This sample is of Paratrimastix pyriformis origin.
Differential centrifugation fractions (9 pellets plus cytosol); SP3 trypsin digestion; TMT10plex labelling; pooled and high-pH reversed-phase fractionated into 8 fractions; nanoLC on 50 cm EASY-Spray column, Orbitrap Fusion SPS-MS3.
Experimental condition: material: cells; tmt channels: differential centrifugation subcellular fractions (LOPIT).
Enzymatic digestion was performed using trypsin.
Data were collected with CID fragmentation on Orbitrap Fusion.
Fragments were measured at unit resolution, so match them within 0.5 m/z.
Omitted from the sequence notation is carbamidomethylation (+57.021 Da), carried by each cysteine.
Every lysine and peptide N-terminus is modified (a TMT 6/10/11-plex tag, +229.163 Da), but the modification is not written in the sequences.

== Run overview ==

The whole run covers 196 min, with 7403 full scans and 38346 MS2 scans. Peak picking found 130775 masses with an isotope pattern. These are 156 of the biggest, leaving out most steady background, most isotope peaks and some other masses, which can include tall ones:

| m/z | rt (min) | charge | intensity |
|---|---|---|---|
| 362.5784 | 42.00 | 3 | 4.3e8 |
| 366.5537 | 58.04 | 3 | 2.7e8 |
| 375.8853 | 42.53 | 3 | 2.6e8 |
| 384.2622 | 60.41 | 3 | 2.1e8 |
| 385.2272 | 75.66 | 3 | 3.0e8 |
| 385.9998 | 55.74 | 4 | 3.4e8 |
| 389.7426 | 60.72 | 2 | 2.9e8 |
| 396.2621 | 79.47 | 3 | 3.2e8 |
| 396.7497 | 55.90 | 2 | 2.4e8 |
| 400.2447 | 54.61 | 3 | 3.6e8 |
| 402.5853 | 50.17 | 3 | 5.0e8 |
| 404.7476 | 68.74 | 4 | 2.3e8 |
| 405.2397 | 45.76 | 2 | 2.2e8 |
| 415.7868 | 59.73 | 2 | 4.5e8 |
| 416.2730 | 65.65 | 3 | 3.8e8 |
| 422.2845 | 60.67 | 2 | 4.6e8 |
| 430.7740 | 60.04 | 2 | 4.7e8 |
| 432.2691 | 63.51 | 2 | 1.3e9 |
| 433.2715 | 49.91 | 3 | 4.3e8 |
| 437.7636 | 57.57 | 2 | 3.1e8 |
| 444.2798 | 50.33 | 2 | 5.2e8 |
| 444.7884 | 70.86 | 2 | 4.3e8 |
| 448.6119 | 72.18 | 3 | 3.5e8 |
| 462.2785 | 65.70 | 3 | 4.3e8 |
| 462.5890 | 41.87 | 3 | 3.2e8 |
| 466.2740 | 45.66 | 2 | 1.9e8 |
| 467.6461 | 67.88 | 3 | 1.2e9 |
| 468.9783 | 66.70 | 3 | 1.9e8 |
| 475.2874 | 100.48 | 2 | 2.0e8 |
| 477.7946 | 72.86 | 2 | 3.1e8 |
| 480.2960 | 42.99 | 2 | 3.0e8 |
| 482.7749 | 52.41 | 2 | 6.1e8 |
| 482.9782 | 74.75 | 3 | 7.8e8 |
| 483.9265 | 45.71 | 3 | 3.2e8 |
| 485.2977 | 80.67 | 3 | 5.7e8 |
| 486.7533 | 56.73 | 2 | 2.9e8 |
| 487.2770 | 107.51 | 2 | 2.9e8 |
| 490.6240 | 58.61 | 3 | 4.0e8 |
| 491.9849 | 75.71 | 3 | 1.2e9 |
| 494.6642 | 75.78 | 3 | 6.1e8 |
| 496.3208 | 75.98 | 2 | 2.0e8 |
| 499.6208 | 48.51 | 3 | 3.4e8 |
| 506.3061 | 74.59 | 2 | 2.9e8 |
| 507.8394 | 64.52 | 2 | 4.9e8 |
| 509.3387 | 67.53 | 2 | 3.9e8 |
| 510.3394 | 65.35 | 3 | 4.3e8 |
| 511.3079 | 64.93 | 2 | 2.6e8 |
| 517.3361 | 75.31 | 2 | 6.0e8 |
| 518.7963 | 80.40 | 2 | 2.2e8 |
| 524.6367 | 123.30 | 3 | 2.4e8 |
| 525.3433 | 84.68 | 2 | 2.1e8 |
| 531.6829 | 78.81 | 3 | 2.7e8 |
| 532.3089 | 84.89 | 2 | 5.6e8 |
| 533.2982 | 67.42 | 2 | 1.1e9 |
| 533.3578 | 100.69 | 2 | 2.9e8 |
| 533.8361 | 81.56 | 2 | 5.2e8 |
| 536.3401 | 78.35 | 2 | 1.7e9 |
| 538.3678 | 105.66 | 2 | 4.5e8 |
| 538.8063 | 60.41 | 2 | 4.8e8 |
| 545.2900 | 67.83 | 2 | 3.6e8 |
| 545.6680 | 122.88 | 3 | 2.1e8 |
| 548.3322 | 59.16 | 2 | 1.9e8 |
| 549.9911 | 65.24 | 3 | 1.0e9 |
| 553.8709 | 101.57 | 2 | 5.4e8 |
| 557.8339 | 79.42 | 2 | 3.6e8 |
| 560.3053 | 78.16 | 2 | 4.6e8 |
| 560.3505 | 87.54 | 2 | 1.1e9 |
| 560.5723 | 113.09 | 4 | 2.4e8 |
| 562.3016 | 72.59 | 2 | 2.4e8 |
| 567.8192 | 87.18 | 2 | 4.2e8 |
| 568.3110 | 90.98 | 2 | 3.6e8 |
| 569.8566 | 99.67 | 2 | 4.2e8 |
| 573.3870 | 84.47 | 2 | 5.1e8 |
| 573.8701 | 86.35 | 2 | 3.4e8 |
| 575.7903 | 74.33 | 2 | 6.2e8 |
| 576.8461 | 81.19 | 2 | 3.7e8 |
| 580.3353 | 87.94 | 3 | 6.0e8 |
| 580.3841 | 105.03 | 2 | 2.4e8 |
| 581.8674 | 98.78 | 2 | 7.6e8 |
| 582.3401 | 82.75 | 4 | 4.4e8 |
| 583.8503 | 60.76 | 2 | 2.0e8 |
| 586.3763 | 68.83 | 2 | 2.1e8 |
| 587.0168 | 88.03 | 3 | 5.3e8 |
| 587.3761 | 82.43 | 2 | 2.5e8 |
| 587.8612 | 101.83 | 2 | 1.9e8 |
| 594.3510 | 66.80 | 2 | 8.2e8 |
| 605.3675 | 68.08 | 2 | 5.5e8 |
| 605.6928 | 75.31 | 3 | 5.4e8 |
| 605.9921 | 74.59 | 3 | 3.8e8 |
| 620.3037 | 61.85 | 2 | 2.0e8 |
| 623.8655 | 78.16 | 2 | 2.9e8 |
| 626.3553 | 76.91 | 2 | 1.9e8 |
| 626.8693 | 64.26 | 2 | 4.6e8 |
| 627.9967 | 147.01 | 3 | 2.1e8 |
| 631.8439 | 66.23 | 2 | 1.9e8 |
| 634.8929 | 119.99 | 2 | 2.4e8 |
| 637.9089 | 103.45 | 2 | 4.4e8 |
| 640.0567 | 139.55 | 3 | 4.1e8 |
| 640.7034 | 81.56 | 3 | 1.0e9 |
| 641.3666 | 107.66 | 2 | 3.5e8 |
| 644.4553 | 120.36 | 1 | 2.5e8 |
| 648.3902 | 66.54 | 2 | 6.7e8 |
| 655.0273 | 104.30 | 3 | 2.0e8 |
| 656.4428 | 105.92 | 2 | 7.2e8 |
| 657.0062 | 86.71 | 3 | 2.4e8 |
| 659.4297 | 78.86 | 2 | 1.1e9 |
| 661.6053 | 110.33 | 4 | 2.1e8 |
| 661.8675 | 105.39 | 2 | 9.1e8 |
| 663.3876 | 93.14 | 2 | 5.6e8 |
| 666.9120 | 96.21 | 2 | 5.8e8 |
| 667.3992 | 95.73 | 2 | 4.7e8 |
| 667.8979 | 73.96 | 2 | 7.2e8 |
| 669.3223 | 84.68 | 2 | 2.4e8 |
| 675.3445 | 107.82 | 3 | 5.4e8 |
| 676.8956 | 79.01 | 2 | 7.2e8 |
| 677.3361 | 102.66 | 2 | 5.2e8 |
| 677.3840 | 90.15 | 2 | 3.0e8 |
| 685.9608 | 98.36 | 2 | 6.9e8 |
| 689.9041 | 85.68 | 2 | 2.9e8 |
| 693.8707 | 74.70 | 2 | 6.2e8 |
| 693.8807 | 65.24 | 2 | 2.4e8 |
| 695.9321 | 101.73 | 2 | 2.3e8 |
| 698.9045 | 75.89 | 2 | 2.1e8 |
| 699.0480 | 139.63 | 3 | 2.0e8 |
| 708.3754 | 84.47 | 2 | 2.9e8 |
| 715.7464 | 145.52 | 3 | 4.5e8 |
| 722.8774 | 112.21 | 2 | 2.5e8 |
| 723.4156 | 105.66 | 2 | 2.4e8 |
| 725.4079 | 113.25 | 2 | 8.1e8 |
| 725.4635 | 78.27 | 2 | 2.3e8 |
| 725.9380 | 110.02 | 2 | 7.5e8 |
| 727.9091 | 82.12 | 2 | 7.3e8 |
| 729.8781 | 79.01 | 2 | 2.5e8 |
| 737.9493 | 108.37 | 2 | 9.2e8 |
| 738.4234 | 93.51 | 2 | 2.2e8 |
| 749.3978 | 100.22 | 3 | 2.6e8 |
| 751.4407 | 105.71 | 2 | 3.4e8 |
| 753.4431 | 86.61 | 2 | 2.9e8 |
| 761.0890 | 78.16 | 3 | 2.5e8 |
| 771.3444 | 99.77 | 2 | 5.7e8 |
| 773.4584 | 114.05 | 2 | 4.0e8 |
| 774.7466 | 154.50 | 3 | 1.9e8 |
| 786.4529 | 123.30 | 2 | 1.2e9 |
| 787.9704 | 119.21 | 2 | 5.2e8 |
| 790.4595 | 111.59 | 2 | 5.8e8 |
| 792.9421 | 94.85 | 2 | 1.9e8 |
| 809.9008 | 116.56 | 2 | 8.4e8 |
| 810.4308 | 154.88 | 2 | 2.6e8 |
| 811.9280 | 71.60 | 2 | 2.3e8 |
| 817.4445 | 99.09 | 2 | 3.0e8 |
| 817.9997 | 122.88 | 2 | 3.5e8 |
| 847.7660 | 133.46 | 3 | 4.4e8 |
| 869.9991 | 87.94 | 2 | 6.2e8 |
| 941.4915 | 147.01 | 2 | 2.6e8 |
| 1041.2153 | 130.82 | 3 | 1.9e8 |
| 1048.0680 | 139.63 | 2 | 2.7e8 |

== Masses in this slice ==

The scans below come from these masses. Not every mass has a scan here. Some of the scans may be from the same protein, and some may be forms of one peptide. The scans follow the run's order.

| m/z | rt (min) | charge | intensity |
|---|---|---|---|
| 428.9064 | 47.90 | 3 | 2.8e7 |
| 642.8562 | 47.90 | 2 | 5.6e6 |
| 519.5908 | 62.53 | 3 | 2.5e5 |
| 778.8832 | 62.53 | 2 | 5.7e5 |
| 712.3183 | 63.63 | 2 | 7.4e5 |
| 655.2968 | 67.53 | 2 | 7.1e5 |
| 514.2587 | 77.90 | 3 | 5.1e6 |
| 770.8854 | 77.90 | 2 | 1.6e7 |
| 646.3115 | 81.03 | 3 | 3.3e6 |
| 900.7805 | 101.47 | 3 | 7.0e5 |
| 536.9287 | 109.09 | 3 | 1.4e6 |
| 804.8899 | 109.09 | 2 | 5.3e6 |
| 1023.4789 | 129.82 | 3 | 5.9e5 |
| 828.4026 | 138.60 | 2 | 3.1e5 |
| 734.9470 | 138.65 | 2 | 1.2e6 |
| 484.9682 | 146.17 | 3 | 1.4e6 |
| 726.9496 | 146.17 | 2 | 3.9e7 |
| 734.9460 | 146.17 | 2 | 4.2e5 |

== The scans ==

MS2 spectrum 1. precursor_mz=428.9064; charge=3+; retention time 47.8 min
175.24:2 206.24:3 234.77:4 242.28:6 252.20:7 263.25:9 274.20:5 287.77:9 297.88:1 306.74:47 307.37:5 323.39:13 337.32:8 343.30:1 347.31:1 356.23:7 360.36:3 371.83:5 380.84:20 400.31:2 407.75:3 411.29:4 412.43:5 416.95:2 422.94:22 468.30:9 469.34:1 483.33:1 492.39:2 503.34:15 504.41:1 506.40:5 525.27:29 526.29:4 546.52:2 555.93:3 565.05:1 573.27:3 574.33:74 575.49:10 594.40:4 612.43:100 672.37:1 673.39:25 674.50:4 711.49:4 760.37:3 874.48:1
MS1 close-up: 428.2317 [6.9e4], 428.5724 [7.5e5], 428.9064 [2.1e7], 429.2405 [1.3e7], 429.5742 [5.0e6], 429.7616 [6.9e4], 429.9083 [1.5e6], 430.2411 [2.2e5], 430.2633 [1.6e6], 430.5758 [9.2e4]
Ions assigned: 175.24 [y1 +R]; 274.20 [y2 +V]; 411.29 [y3 +H]; 206.24 [y3^2+]; 468.30 [y4 +G]; 234.77 [y4^2+]; 525.27 [y5 +G]; 263.25 [y5^2+]; 612.43 [y6 +S]; 306.74 [y6^2+]; 711.49 [y7 +V]; 356.23 [y7^2+]; 343.30 [b1 +L]; 503.34 [b2 +C]; 574.33 [b3 +A]; 287.77 [b3^2+]; 673.39 [b4 +V]; 337.32 [b4^2+]; 760.37 [b5 +S]; 380.84 [b5^2+]; 874.48 [b7 +GG]; 506.40 [b8^2+ +H]; 555.93 [b9^2+ +V]; 594.40 [y6-H2O]; 371.83 [b5-H2O^2+]; 400.31 [b6-H2O^2+]; 422.94 [prec-H2O^3+]; 469.34 [y4 isotope]; 504.41 [b2 isotope]; 526.29 [y5 isotope]; 575.49 [b3 isotope]; 674.50 [b4 isotope]
Interpretation: LCAVSGGHVR
Conf.: near certain, 99%
Competing matches: none

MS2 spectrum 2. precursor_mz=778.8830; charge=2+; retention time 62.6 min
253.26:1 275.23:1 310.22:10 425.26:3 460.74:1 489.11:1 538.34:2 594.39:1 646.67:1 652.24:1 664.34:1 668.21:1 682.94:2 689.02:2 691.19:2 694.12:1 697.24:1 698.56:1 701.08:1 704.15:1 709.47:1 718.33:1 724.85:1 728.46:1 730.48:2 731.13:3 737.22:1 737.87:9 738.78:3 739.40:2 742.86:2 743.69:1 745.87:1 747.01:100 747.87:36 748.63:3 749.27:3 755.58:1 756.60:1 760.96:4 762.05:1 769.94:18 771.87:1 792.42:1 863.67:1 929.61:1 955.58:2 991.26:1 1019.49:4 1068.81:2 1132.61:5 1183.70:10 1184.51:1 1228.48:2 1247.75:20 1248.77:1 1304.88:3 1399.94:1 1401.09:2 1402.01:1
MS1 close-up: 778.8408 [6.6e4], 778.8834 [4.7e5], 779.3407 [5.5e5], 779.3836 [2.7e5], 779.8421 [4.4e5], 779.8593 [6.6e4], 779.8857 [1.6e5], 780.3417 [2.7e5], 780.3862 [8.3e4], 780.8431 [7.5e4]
Ions assigned: 310.22 [y3 +GPH]; 425.26 [y4 +D]; 1019.49 [b8]; 1132.61 [b9 +I]; 1247.75 [b10 +D]; 1304.88 [b11 +G]; 769.94 [prec-H2O^2+]; 1248.77 [b10 isotope]
Interpretation: GM[+15.9949]EQTAGVIDGPH
Conf.: near certain, 99%
Competing matches: none

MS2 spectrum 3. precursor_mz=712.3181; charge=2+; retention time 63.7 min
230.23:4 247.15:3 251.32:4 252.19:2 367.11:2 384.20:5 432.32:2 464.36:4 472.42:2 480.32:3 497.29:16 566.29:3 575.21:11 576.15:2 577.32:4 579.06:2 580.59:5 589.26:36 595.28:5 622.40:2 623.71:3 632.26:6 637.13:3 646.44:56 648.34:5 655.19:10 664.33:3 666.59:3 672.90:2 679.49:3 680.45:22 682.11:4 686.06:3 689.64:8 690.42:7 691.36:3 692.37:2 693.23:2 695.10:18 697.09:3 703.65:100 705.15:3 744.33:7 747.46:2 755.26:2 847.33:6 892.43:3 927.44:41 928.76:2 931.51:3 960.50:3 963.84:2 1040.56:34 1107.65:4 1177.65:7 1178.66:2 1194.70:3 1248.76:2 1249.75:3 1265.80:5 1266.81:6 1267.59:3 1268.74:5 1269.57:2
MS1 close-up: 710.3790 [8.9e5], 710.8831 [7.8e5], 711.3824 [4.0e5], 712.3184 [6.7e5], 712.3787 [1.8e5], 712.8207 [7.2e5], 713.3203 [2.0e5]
Ions assigned: 247.15 [y2 +NN]; 384.20 [y3 +H]; 497.29 [y4 +L]; 432.32 [b2 +MA]; 755.26 [b4 +YC]; 927.44 [b6 +GD]; 1040.56 [b7 +L]; 1177.65 [b8 +H]; 589.26 [b8^2+]; 646.44 [b9^2+ +N]; 367.11 [y3-NH3]; 480.32 [y4-NH3]; 577.32 [b3-H2O]; 703.65 [prec-H2O^2+]; 1178.66 [b8 isotope]
Interpretation: MAYCGDLHNN
Conf.: near certain, 99%
Competing matches: none

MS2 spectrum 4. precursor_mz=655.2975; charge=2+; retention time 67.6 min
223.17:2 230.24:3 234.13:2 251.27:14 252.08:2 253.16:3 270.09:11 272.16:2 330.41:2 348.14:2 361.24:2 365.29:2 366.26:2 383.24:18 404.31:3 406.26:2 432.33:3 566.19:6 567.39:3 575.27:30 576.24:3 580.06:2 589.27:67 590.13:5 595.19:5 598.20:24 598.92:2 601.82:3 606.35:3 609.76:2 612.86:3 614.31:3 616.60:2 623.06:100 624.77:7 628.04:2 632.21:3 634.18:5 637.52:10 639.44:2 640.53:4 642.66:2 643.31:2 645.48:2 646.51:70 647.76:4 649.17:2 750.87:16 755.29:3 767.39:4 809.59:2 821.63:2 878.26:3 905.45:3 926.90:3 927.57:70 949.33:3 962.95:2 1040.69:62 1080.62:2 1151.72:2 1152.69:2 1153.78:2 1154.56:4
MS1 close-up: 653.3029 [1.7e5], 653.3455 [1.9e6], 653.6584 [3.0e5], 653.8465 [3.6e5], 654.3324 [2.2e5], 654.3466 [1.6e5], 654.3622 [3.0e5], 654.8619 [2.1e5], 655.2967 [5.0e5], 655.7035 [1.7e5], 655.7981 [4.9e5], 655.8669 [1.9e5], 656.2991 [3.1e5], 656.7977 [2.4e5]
Against scan 3, the neutral mass is about 114.04 Da lighter. Recurring here: scan 3's b2, b4, b6, b7 and b8^2+. Moved by the same mass: that scan's y3 to 270.09 (y2 here), y4 to 383.24 (y3 here).
Ions assigned: 270.09 [y2 +HN]; 383.24 [y3 +L]; 878.26 [y7]; 949.33 [y8 +A]; 361.24 [b1 +M]; 432.33 [b2 +A]; 595.19 [b3 +Y]; 755.29 [b4 +C]; 927.57 [b6 +GD]; 1040.69 [b7 +L]; 589.27 [b8^2+ +H]; 253.16 [y2-NH3]; 404.31 [a2]; 646.51 [prec-H2O^2+]
Interpretation: MAYCGDLHN
Conf.: near certain, 99%
Competing matches: none

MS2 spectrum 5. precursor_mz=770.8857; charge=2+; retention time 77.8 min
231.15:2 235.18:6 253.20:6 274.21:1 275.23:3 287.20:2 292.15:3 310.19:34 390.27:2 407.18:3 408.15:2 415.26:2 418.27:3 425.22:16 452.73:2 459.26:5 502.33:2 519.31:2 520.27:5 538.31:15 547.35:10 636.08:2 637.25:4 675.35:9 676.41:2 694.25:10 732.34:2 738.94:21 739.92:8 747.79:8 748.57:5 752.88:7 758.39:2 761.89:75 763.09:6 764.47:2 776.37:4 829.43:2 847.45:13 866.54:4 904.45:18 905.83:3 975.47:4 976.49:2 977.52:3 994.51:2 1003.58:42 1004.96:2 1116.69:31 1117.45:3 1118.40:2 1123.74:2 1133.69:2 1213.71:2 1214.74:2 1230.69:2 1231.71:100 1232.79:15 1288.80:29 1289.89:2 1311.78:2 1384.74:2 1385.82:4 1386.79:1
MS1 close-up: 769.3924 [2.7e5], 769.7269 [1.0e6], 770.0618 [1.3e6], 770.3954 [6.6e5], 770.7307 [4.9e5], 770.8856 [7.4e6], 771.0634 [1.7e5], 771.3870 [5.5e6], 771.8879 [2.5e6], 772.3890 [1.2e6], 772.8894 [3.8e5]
Against scan 2, this peptide measures about 15.99 Da lighter. The peaks in common include scan 2's y3 and y4. Moved by the same mass: scan 2's b8 to 1003.58, b9 to 1116.69, b10 to 1231.71, b11 to 1288.80.
Ions assigned: 253.20 [y2 +PH]; 310.19 [y3 +G]; 425.22 [y4 +D]; 538.31 [y5 +I]; 637.25 [y6 +V]; 694.25 [y7 +G]; 866.54 [y9 +TA]; 287.20 [b1 +G]; 418.27 [b2 +M]; 547.35 [b3 +E]; 675.35 [b4 +Q]; 776.37 [b5 +T]; 847.45 [b6 +A]; 904.45 [b7 +G]; 1003.58 [b8 +V]; 1116.69 [b9 +I]; 1231.71 [b10 +D]; 1288.80 [b11 +G]; 1385.82 [b12 +P]; 235.18 [y2-H2O]; 292.15 [y3-H2O]; 407.18 [y4-H2O]; 520.27 [y5-H2O]; 977.52 [y10-NH3]; 758.39 [b5-H2O]; 829.43 [b6-H2O]; 1213.71 [b10-H2O]; 390.27 [a2]; 519.31 [a3]; 975.47 [a8]; 761.89 [prec-H2O^2+]; 1232.79 [b10 isotope]; 1289.89 [b11 isotope]; 1386.79 [b12 isotope]
Interpretation: GMEQTAGVIDGPH
Conf.: near certain, 99%
Competing matches: none

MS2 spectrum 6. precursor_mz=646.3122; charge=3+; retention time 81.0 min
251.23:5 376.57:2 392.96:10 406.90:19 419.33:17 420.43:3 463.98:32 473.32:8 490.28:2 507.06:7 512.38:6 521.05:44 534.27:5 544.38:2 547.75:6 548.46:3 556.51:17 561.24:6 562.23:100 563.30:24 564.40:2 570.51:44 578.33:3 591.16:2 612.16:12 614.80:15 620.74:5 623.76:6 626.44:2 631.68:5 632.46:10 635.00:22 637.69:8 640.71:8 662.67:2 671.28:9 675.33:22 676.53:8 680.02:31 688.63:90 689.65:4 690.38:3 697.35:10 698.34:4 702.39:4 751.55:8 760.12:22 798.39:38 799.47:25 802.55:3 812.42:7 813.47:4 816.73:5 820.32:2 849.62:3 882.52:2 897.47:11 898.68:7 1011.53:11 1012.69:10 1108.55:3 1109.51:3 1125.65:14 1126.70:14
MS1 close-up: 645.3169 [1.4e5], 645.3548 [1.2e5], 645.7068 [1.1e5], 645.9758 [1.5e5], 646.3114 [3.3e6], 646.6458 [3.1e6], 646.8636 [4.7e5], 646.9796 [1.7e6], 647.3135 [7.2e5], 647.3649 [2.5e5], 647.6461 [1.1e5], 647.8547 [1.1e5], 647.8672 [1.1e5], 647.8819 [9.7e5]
Ions assigned: 419.33 [y3 +LMR]; 697.35 [y5 +YD]; 798.39 [y6 +T]; 897.47 [y7 +V]; 1011.53 [y8 +N]; 1125.65 [y9 +N]; 688.63 [y11^2+ +LH]; 562.23 [b3 +CGD]; 675.33 [b4 +L]; 812.42 [b5 +H]; 406.90 [b5^2+]; 463.98 [b6^2+ +N]; 521.05 [b7^2+ +N]; 570.51 [b8^2+ +V]; 620.74 [b9^2+ +T]; 702.39 [b10^2+ +Y]; 760.12 [b11^2+ +D]; 1108.55 [y9-NH3]; 640.71 [prec-H2O^3+]; 420.43 [y3 isotope]; 698.34 [y5 isotope]; 799.47 [y6 isotope]; 813.47 [b5 isotope]; 1109.51 [y9-NH3 isotope]
Interpretation: CGDLHNNVTYDLMR
Conf.: near certain, 99%
Competing matches: none

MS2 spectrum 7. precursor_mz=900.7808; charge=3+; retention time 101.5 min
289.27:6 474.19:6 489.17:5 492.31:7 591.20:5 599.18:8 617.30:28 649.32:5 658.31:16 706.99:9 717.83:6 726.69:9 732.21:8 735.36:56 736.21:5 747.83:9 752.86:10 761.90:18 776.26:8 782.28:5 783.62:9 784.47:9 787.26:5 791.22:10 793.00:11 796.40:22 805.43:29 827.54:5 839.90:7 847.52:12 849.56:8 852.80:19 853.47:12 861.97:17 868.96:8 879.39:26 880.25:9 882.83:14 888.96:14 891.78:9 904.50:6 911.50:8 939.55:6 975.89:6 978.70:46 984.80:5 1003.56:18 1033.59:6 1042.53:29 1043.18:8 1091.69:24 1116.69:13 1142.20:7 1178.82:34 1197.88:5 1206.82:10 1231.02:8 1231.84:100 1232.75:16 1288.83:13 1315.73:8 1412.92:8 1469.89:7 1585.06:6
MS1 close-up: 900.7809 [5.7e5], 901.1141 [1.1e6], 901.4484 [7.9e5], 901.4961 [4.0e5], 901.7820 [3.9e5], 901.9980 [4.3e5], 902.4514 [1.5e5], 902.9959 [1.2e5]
Relative to scan 5, the neutral mass is about 1159.56 Da heavier. Recurring here: scan 5's b6, b7, b8, b9, b10 and b11. Shifted by that mass: scan 5's y2 to 1412.92 (y12 here), y3 to 1469.89 (y13 here), y4 to 1585.06 (y14 here).
Ions assigned: 289.27 [y2 +NR]; 489.17 [y4 +AE]; 617.30 [y5 +Q]; 732.21 [y6 +D]; 879.39 [y7 +F]; 978.70 [y8 +V]; 1091.69 [y9 +I]; 1178.82 [y10 +S]; 1315.73 [y11 +H]; 1412.92 [y12 +P]; 706.99 [y12^2+]; 1469.89 [y13 +G]; 735.36 [y13^2+]; 1585.06 [y14 +D]; 793.00 [y14^2+]; 849.56 [y15^2+ +I]; 847.52 [b6]; 904.50 [b7 +G]; 1003.56 [b8 +V]; 1116.69 [b9 +I]; 1231.84 [b10 +D]; 1288.83 [b11 +G]; 805.43 [b14^2+ +PHS]; 861.97 [b15^2+ +I]; 911.50 [b16^2+ +V]; 1042.53 [b18^2+ +FD]; 1206.82 [b21^2+ +QAE]; 726.69 [y13-H2O^2+]; 796.40 [b14-H2O^2+]; 1033.59 [b18-H2O^2+]; 1197.88 [b21-H2O^2+]; 658.31 [y11^2+ or b4-NH3]; 761.90 [b13^2+ or y21^3+]; 880.25 [y7 isotope]; 1232.75 [b10 isotope]
Interpretation: GMEQTAGVIDGPHSIVFDQAENR
Conf.: near certain, 99%
Competing matches: none

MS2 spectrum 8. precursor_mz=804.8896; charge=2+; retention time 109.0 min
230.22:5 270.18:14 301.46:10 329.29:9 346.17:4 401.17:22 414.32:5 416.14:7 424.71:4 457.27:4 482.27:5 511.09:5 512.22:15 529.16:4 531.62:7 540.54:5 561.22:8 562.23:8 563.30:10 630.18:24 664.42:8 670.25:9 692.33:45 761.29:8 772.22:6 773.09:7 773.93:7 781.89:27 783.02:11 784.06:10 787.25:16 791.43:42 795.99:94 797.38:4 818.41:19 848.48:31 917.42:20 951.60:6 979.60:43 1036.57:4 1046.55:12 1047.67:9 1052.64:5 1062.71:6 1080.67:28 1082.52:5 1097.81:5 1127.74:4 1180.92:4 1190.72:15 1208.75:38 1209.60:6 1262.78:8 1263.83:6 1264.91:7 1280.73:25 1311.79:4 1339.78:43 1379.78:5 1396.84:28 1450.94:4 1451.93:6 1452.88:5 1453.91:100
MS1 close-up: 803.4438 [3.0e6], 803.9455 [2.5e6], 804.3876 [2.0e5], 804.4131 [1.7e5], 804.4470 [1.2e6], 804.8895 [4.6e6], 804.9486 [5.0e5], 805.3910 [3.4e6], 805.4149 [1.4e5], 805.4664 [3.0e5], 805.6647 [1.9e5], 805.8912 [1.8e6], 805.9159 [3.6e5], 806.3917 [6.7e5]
Ions assigned: 270.18 [y3 +GGH]; 401.17 [y4 +M]; 529.16 [y5 +Q]; 630.18 [y6 +T]; 761.29 [y7 +M]; 818.41 [y8 +G]; 917.42 [y9 +V]; 1046.55 [y10 +E]; 1280.73 [y12 +SF]; 329.29 [b1 +V]; 563.30 [b3 +SF]; 692.33 [b4 +E]; 791.43 [b5 +V]; 848.48 [b6 +G]; 979.60 [b7 +M]; 1080.67 [b8 +T]; 1208.75 [b9 +Q]; 1339.78 [b10 +M]; 1396.84 [b11 +G]; 1453.91 [b12 +G]; 512.22 [y5-NH3]; 1262.78 [y12-H2O]; 1062.71 [b8-H2O]; 1190.72 [b9-H2O]; 1379.78 [b11-NH3]; 301.46 [a1]; 664.42 [a4]; 951.60 [a7]; 1052.64 [a8]; 1311.79 [a10]; 795.99 [prec-H2O^2+]; 1047.67 [y10 isotope]; 1209.60 [b9 isotope]; 1263.83 [y12-H2O isotope]
Interpretation: VSFEVGMTQMGGH
Conf.: near certain, 99%
Competing matches: none

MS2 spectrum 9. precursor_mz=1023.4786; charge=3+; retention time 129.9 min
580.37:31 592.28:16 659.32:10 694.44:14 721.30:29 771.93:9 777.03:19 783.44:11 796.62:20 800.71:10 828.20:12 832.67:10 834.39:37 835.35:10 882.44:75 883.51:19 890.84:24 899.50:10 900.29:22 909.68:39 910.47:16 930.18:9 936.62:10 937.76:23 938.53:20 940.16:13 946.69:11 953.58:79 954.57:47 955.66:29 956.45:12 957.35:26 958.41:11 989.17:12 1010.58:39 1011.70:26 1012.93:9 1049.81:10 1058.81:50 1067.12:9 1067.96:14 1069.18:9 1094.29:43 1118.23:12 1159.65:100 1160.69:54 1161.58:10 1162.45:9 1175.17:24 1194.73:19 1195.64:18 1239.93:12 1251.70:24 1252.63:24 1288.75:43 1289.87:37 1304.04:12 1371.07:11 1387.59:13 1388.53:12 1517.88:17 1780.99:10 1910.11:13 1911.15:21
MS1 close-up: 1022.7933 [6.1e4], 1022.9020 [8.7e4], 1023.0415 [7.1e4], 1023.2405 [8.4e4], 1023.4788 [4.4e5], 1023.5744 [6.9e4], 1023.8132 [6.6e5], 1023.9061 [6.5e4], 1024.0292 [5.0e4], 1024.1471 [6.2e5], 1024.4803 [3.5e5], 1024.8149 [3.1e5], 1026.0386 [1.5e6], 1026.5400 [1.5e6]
Ions assigned: 592.28 [y4]; 721.30 [y5 +E]; 834.39 [y6 +L]; 1159.65 [y9 +PEV]; 580.37 [y9^2+]; 1288.75 [y10 +E]; 909.68 [y15^2+]; 1058.81 [y19^2+]; 1094.29 [y20^2+ +A]; 783.44 [b5]; 882.44 [b6 +V]; 953.58 [b7 +A]; 1010.58 [b8 +G]; 1194.73 [b10 +PS]; 1251.70 [b11 +G]; 777.03 [b14^2+ +PGF]; 1780.99 [b16 +EV]; 1910.11 [b17 +E]; 1118.23 [b20^2+ +PEV]; 1304.04 [b23^2+ +LEE]; 946.69 [b17-H2O^2+]; 694.44 [y11^2+ or b13-H2O^2+]; 832.67 [y13^2+ or b15-H2O^2+]; 835.35 [y6 isotope]; 883.51 [b6 isotope]; 954.57 [b7 isotope]; 1011.70 [b8 isotope]; 1160.69 [y9 isotope]; 1195.64 [b10 isotope]; 1289.87 [y10 isotope]
Interpretation: GFDM[+15.9949]SVAGPSGPGFEVEPEVLEECQR
Conf.: near certain, 99%
Competing matches: none

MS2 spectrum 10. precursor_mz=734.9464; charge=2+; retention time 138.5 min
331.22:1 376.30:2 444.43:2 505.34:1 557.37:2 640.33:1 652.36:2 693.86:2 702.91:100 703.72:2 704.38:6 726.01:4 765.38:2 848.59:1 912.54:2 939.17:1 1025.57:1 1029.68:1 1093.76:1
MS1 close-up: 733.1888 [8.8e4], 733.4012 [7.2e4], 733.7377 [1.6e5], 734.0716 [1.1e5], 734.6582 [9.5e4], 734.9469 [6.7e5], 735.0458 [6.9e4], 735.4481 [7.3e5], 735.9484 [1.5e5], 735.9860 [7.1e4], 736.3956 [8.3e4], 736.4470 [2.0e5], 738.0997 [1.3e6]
Ions assigned: 376.30 [y1 +K]; 505.34 [y2 +E]; 652.36 [y3 +F]; 331.22 [b1 +T]; 557.37 [b3 +LL]; 704.38 [b4 +M[+15.9949]]; 726.01 [prec-H2O^2+]
Interpretation: TLLM[+15.9949]LFEK
Conf.: very likely, 90%
Competing matches: none

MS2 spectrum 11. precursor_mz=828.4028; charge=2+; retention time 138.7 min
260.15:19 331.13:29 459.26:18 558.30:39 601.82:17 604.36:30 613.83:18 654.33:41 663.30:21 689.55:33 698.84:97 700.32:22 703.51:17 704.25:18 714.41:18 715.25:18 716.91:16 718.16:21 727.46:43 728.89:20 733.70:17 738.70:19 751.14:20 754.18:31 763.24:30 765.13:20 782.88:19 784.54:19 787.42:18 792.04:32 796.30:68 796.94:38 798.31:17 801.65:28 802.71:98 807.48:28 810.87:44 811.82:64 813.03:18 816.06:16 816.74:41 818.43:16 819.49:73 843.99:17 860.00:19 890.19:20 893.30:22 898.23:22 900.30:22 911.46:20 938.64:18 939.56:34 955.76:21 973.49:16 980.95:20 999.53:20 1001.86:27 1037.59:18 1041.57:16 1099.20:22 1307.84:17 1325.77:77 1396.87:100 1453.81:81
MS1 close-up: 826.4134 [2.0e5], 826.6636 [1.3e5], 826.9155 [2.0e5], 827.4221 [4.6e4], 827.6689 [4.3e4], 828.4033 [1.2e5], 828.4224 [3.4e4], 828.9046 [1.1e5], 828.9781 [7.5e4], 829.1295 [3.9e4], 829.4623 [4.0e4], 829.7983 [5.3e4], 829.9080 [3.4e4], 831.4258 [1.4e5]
Ions assigned: 260.15 [y3 +GPS]; 331.13 [y4 +A]; 763.24 [y8]; 459.26 [b3 +SAA]; 558.30 [b4 +V]; 689.55 [b5 +M]; 1325.77 [b11]; 1396.87 [b12 +A]; 1453.81 [b13 +G]; 1307.84 [b11-H2O]; 819.49 [prec-H2O^2+]
Interpretation: SAAVMGFDMSVAGPS
Conf.: near certain, 99%
Competing matches: none

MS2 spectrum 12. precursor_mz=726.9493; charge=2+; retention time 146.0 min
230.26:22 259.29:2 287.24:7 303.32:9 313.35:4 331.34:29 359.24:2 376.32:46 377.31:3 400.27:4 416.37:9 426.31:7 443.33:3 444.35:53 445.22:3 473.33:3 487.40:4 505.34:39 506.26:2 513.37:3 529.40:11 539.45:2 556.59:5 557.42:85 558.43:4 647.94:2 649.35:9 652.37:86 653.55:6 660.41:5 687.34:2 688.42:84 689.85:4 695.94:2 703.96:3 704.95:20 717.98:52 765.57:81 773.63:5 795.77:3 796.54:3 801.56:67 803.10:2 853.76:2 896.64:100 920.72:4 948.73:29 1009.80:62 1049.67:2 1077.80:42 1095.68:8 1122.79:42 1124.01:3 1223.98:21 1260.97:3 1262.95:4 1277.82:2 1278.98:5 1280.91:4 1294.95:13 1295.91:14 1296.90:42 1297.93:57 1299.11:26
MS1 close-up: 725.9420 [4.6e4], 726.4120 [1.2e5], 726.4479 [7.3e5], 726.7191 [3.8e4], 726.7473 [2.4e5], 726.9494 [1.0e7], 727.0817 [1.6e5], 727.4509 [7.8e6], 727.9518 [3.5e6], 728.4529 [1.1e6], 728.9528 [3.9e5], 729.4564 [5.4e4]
Compared with scan 10, this peptide measures about 15.99 Da lighter. Recurring here: scan 10's b1, b3, y1, y2 and y3. Shifted by that mass: scan 10's b4 to 688.42.
Ions assigned: 376.32 [y1 +K]; 505.34 [y2 +E]; 652.37 [y3 +F]; 765.57 [y4 +L]; 896.64 [y5 +M]; 1009.80 [y6 +L]; 1122.79 [y7 +L]; 331.34 [b1 +T]; 444.35 [b2 +L]; 557.42 [b3 +L]; 688.42 [b4 +M]; 801.56 [b5 +L]; 948.73 [b6 +F]; 1077.80 [b7 +E]; 359.24 [y1-NH3]; 487.40 [y2-H2O]; 426.31 [b2-H2O]; 539.45 [b3-H2O]; 303.32 [a1]; 416.37 [a2]; 529.40 [a3]; 660.41 [a4]; 773.63 [a5]; 920.72 [a6]; 717.98 [prec-H2O^2+]; 377.31 [y1 isotope]; 445.22 [b2 isotope]; 506.26 [y2 isotope]; 558.43 [b3 isotope]; 653.55 [y3 isotope]
Interpretation: TLLMLFEK
Conf.: near certain, 99%
Competing matches: none

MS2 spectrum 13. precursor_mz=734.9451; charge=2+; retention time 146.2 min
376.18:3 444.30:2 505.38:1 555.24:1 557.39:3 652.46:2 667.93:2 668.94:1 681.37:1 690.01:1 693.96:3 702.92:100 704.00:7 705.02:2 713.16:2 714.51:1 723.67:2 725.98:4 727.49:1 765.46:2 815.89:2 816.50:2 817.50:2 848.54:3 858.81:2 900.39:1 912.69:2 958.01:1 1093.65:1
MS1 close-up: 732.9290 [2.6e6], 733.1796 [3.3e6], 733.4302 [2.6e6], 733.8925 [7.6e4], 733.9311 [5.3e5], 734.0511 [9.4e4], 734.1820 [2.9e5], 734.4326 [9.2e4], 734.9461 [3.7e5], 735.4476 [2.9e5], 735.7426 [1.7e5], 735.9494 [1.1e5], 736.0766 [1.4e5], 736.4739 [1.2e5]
The same precursor as scan 10, but 8 min later. The peaks in common include that scan's b3, y1 and y3.
Ions assigned: 376.18 [y1 +K]; 652.46 [y3 +FE]; 765.46 [y4 +L]; 557.39 [b3 +TLL]; 1093.65 [b7]; 725.98 [prec-H2O^2+]
Interpretation: TLLM[+15.9949]LFEK
Conf.: very likely, 90%
Competing matches: none

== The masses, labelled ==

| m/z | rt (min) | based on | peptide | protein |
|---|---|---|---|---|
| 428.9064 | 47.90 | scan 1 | LCAVSGGHVR | ornithine carbamoyltransferase (A0ABQ8UXT3) |
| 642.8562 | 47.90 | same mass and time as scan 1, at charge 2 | LCAVSGGHVR | ornithine carbamoyltransferase (A0ABQ8UXT3) |
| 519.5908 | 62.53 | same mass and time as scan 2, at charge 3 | GM[+15.9949]EQTAGVIDGPH | ornithine carbamoyltransferase (A0ABQ8UXT3) |
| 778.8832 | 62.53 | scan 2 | GM[+15.9949]EQTAGVIDGPH | ornithine carbamoyltransferase (A0ABQ8UXT3) |
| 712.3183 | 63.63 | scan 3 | MAYCGDLHNN | ornithine carbamoyltransferase (A0ABQ8UXT3) |
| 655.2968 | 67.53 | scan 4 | MAYCGDLHN | ornithine carbamoyltransferase (A0ABQ8UXT3) |
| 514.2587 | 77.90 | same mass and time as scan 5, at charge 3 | GMEQTAGVIDGPH | ornithine carbamoyltransferase (A0ABQ8UXT3) |
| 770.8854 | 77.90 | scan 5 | GMEQTAGVIDGPH | ornithine carbamoyltransferase (A0ABQ8UXT3) |
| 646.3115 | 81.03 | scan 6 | CGDLHNNVTYDLMR | ornithine carbamoyltransferase (A0ABQ8UXT3) |
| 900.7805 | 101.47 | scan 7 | GMEQTAGVIDGPHSIVFDQAENR | ornithine carbamoyltransferase (A0ABQ8UXT3) |
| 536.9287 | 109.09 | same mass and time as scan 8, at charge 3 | VSFEVGMTQMGGH | ornithine carbamoyltransferase (A0ABQ8UXT3) |
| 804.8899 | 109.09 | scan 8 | VSFEVGMTQMGGH | ornithine carbamoyltransferase (A0ABQ8UXT3) |
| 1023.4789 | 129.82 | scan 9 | GFDM[+15.9949]SVAGPSGPGFEVEPEVLEECQR | ornithine carbamoyltransferase (A0ABQ8UXT3) |
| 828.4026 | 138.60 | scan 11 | SAAVMGFDMSVAGPS | ornithine carbamoyltransferase (A0ABQ8UXT3) |
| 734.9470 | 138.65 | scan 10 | TLLM[+15.9949]LFEK | ornithine carbamoyltransferase (A0ABQ8UXT3) |
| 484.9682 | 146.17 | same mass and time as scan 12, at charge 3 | TLLMLFEK | ornithine carbamoyltransferase (A0ABQ8UXT3) |
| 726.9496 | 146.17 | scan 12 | TLLMLFEK | ornithine carbamoyltransferase (A0ABQ8UXT3) |
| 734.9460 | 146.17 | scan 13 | TLLM[+15.9949]LFEK | ornithine carbamoyltransferase (A0ABQ8UXT3) |

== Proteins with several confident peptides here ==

- Scans 1, 2, 3, 4, 5, 6, 7, 8, 9, 10, 11, 12 and 13: 10 peptides of ornithine carbamoyltransferase (PAPYR_1385, A0ABQ8UXT3). These scans cover residues 41-48, 55-67, 151-208 and 273-295 of its 313 residues.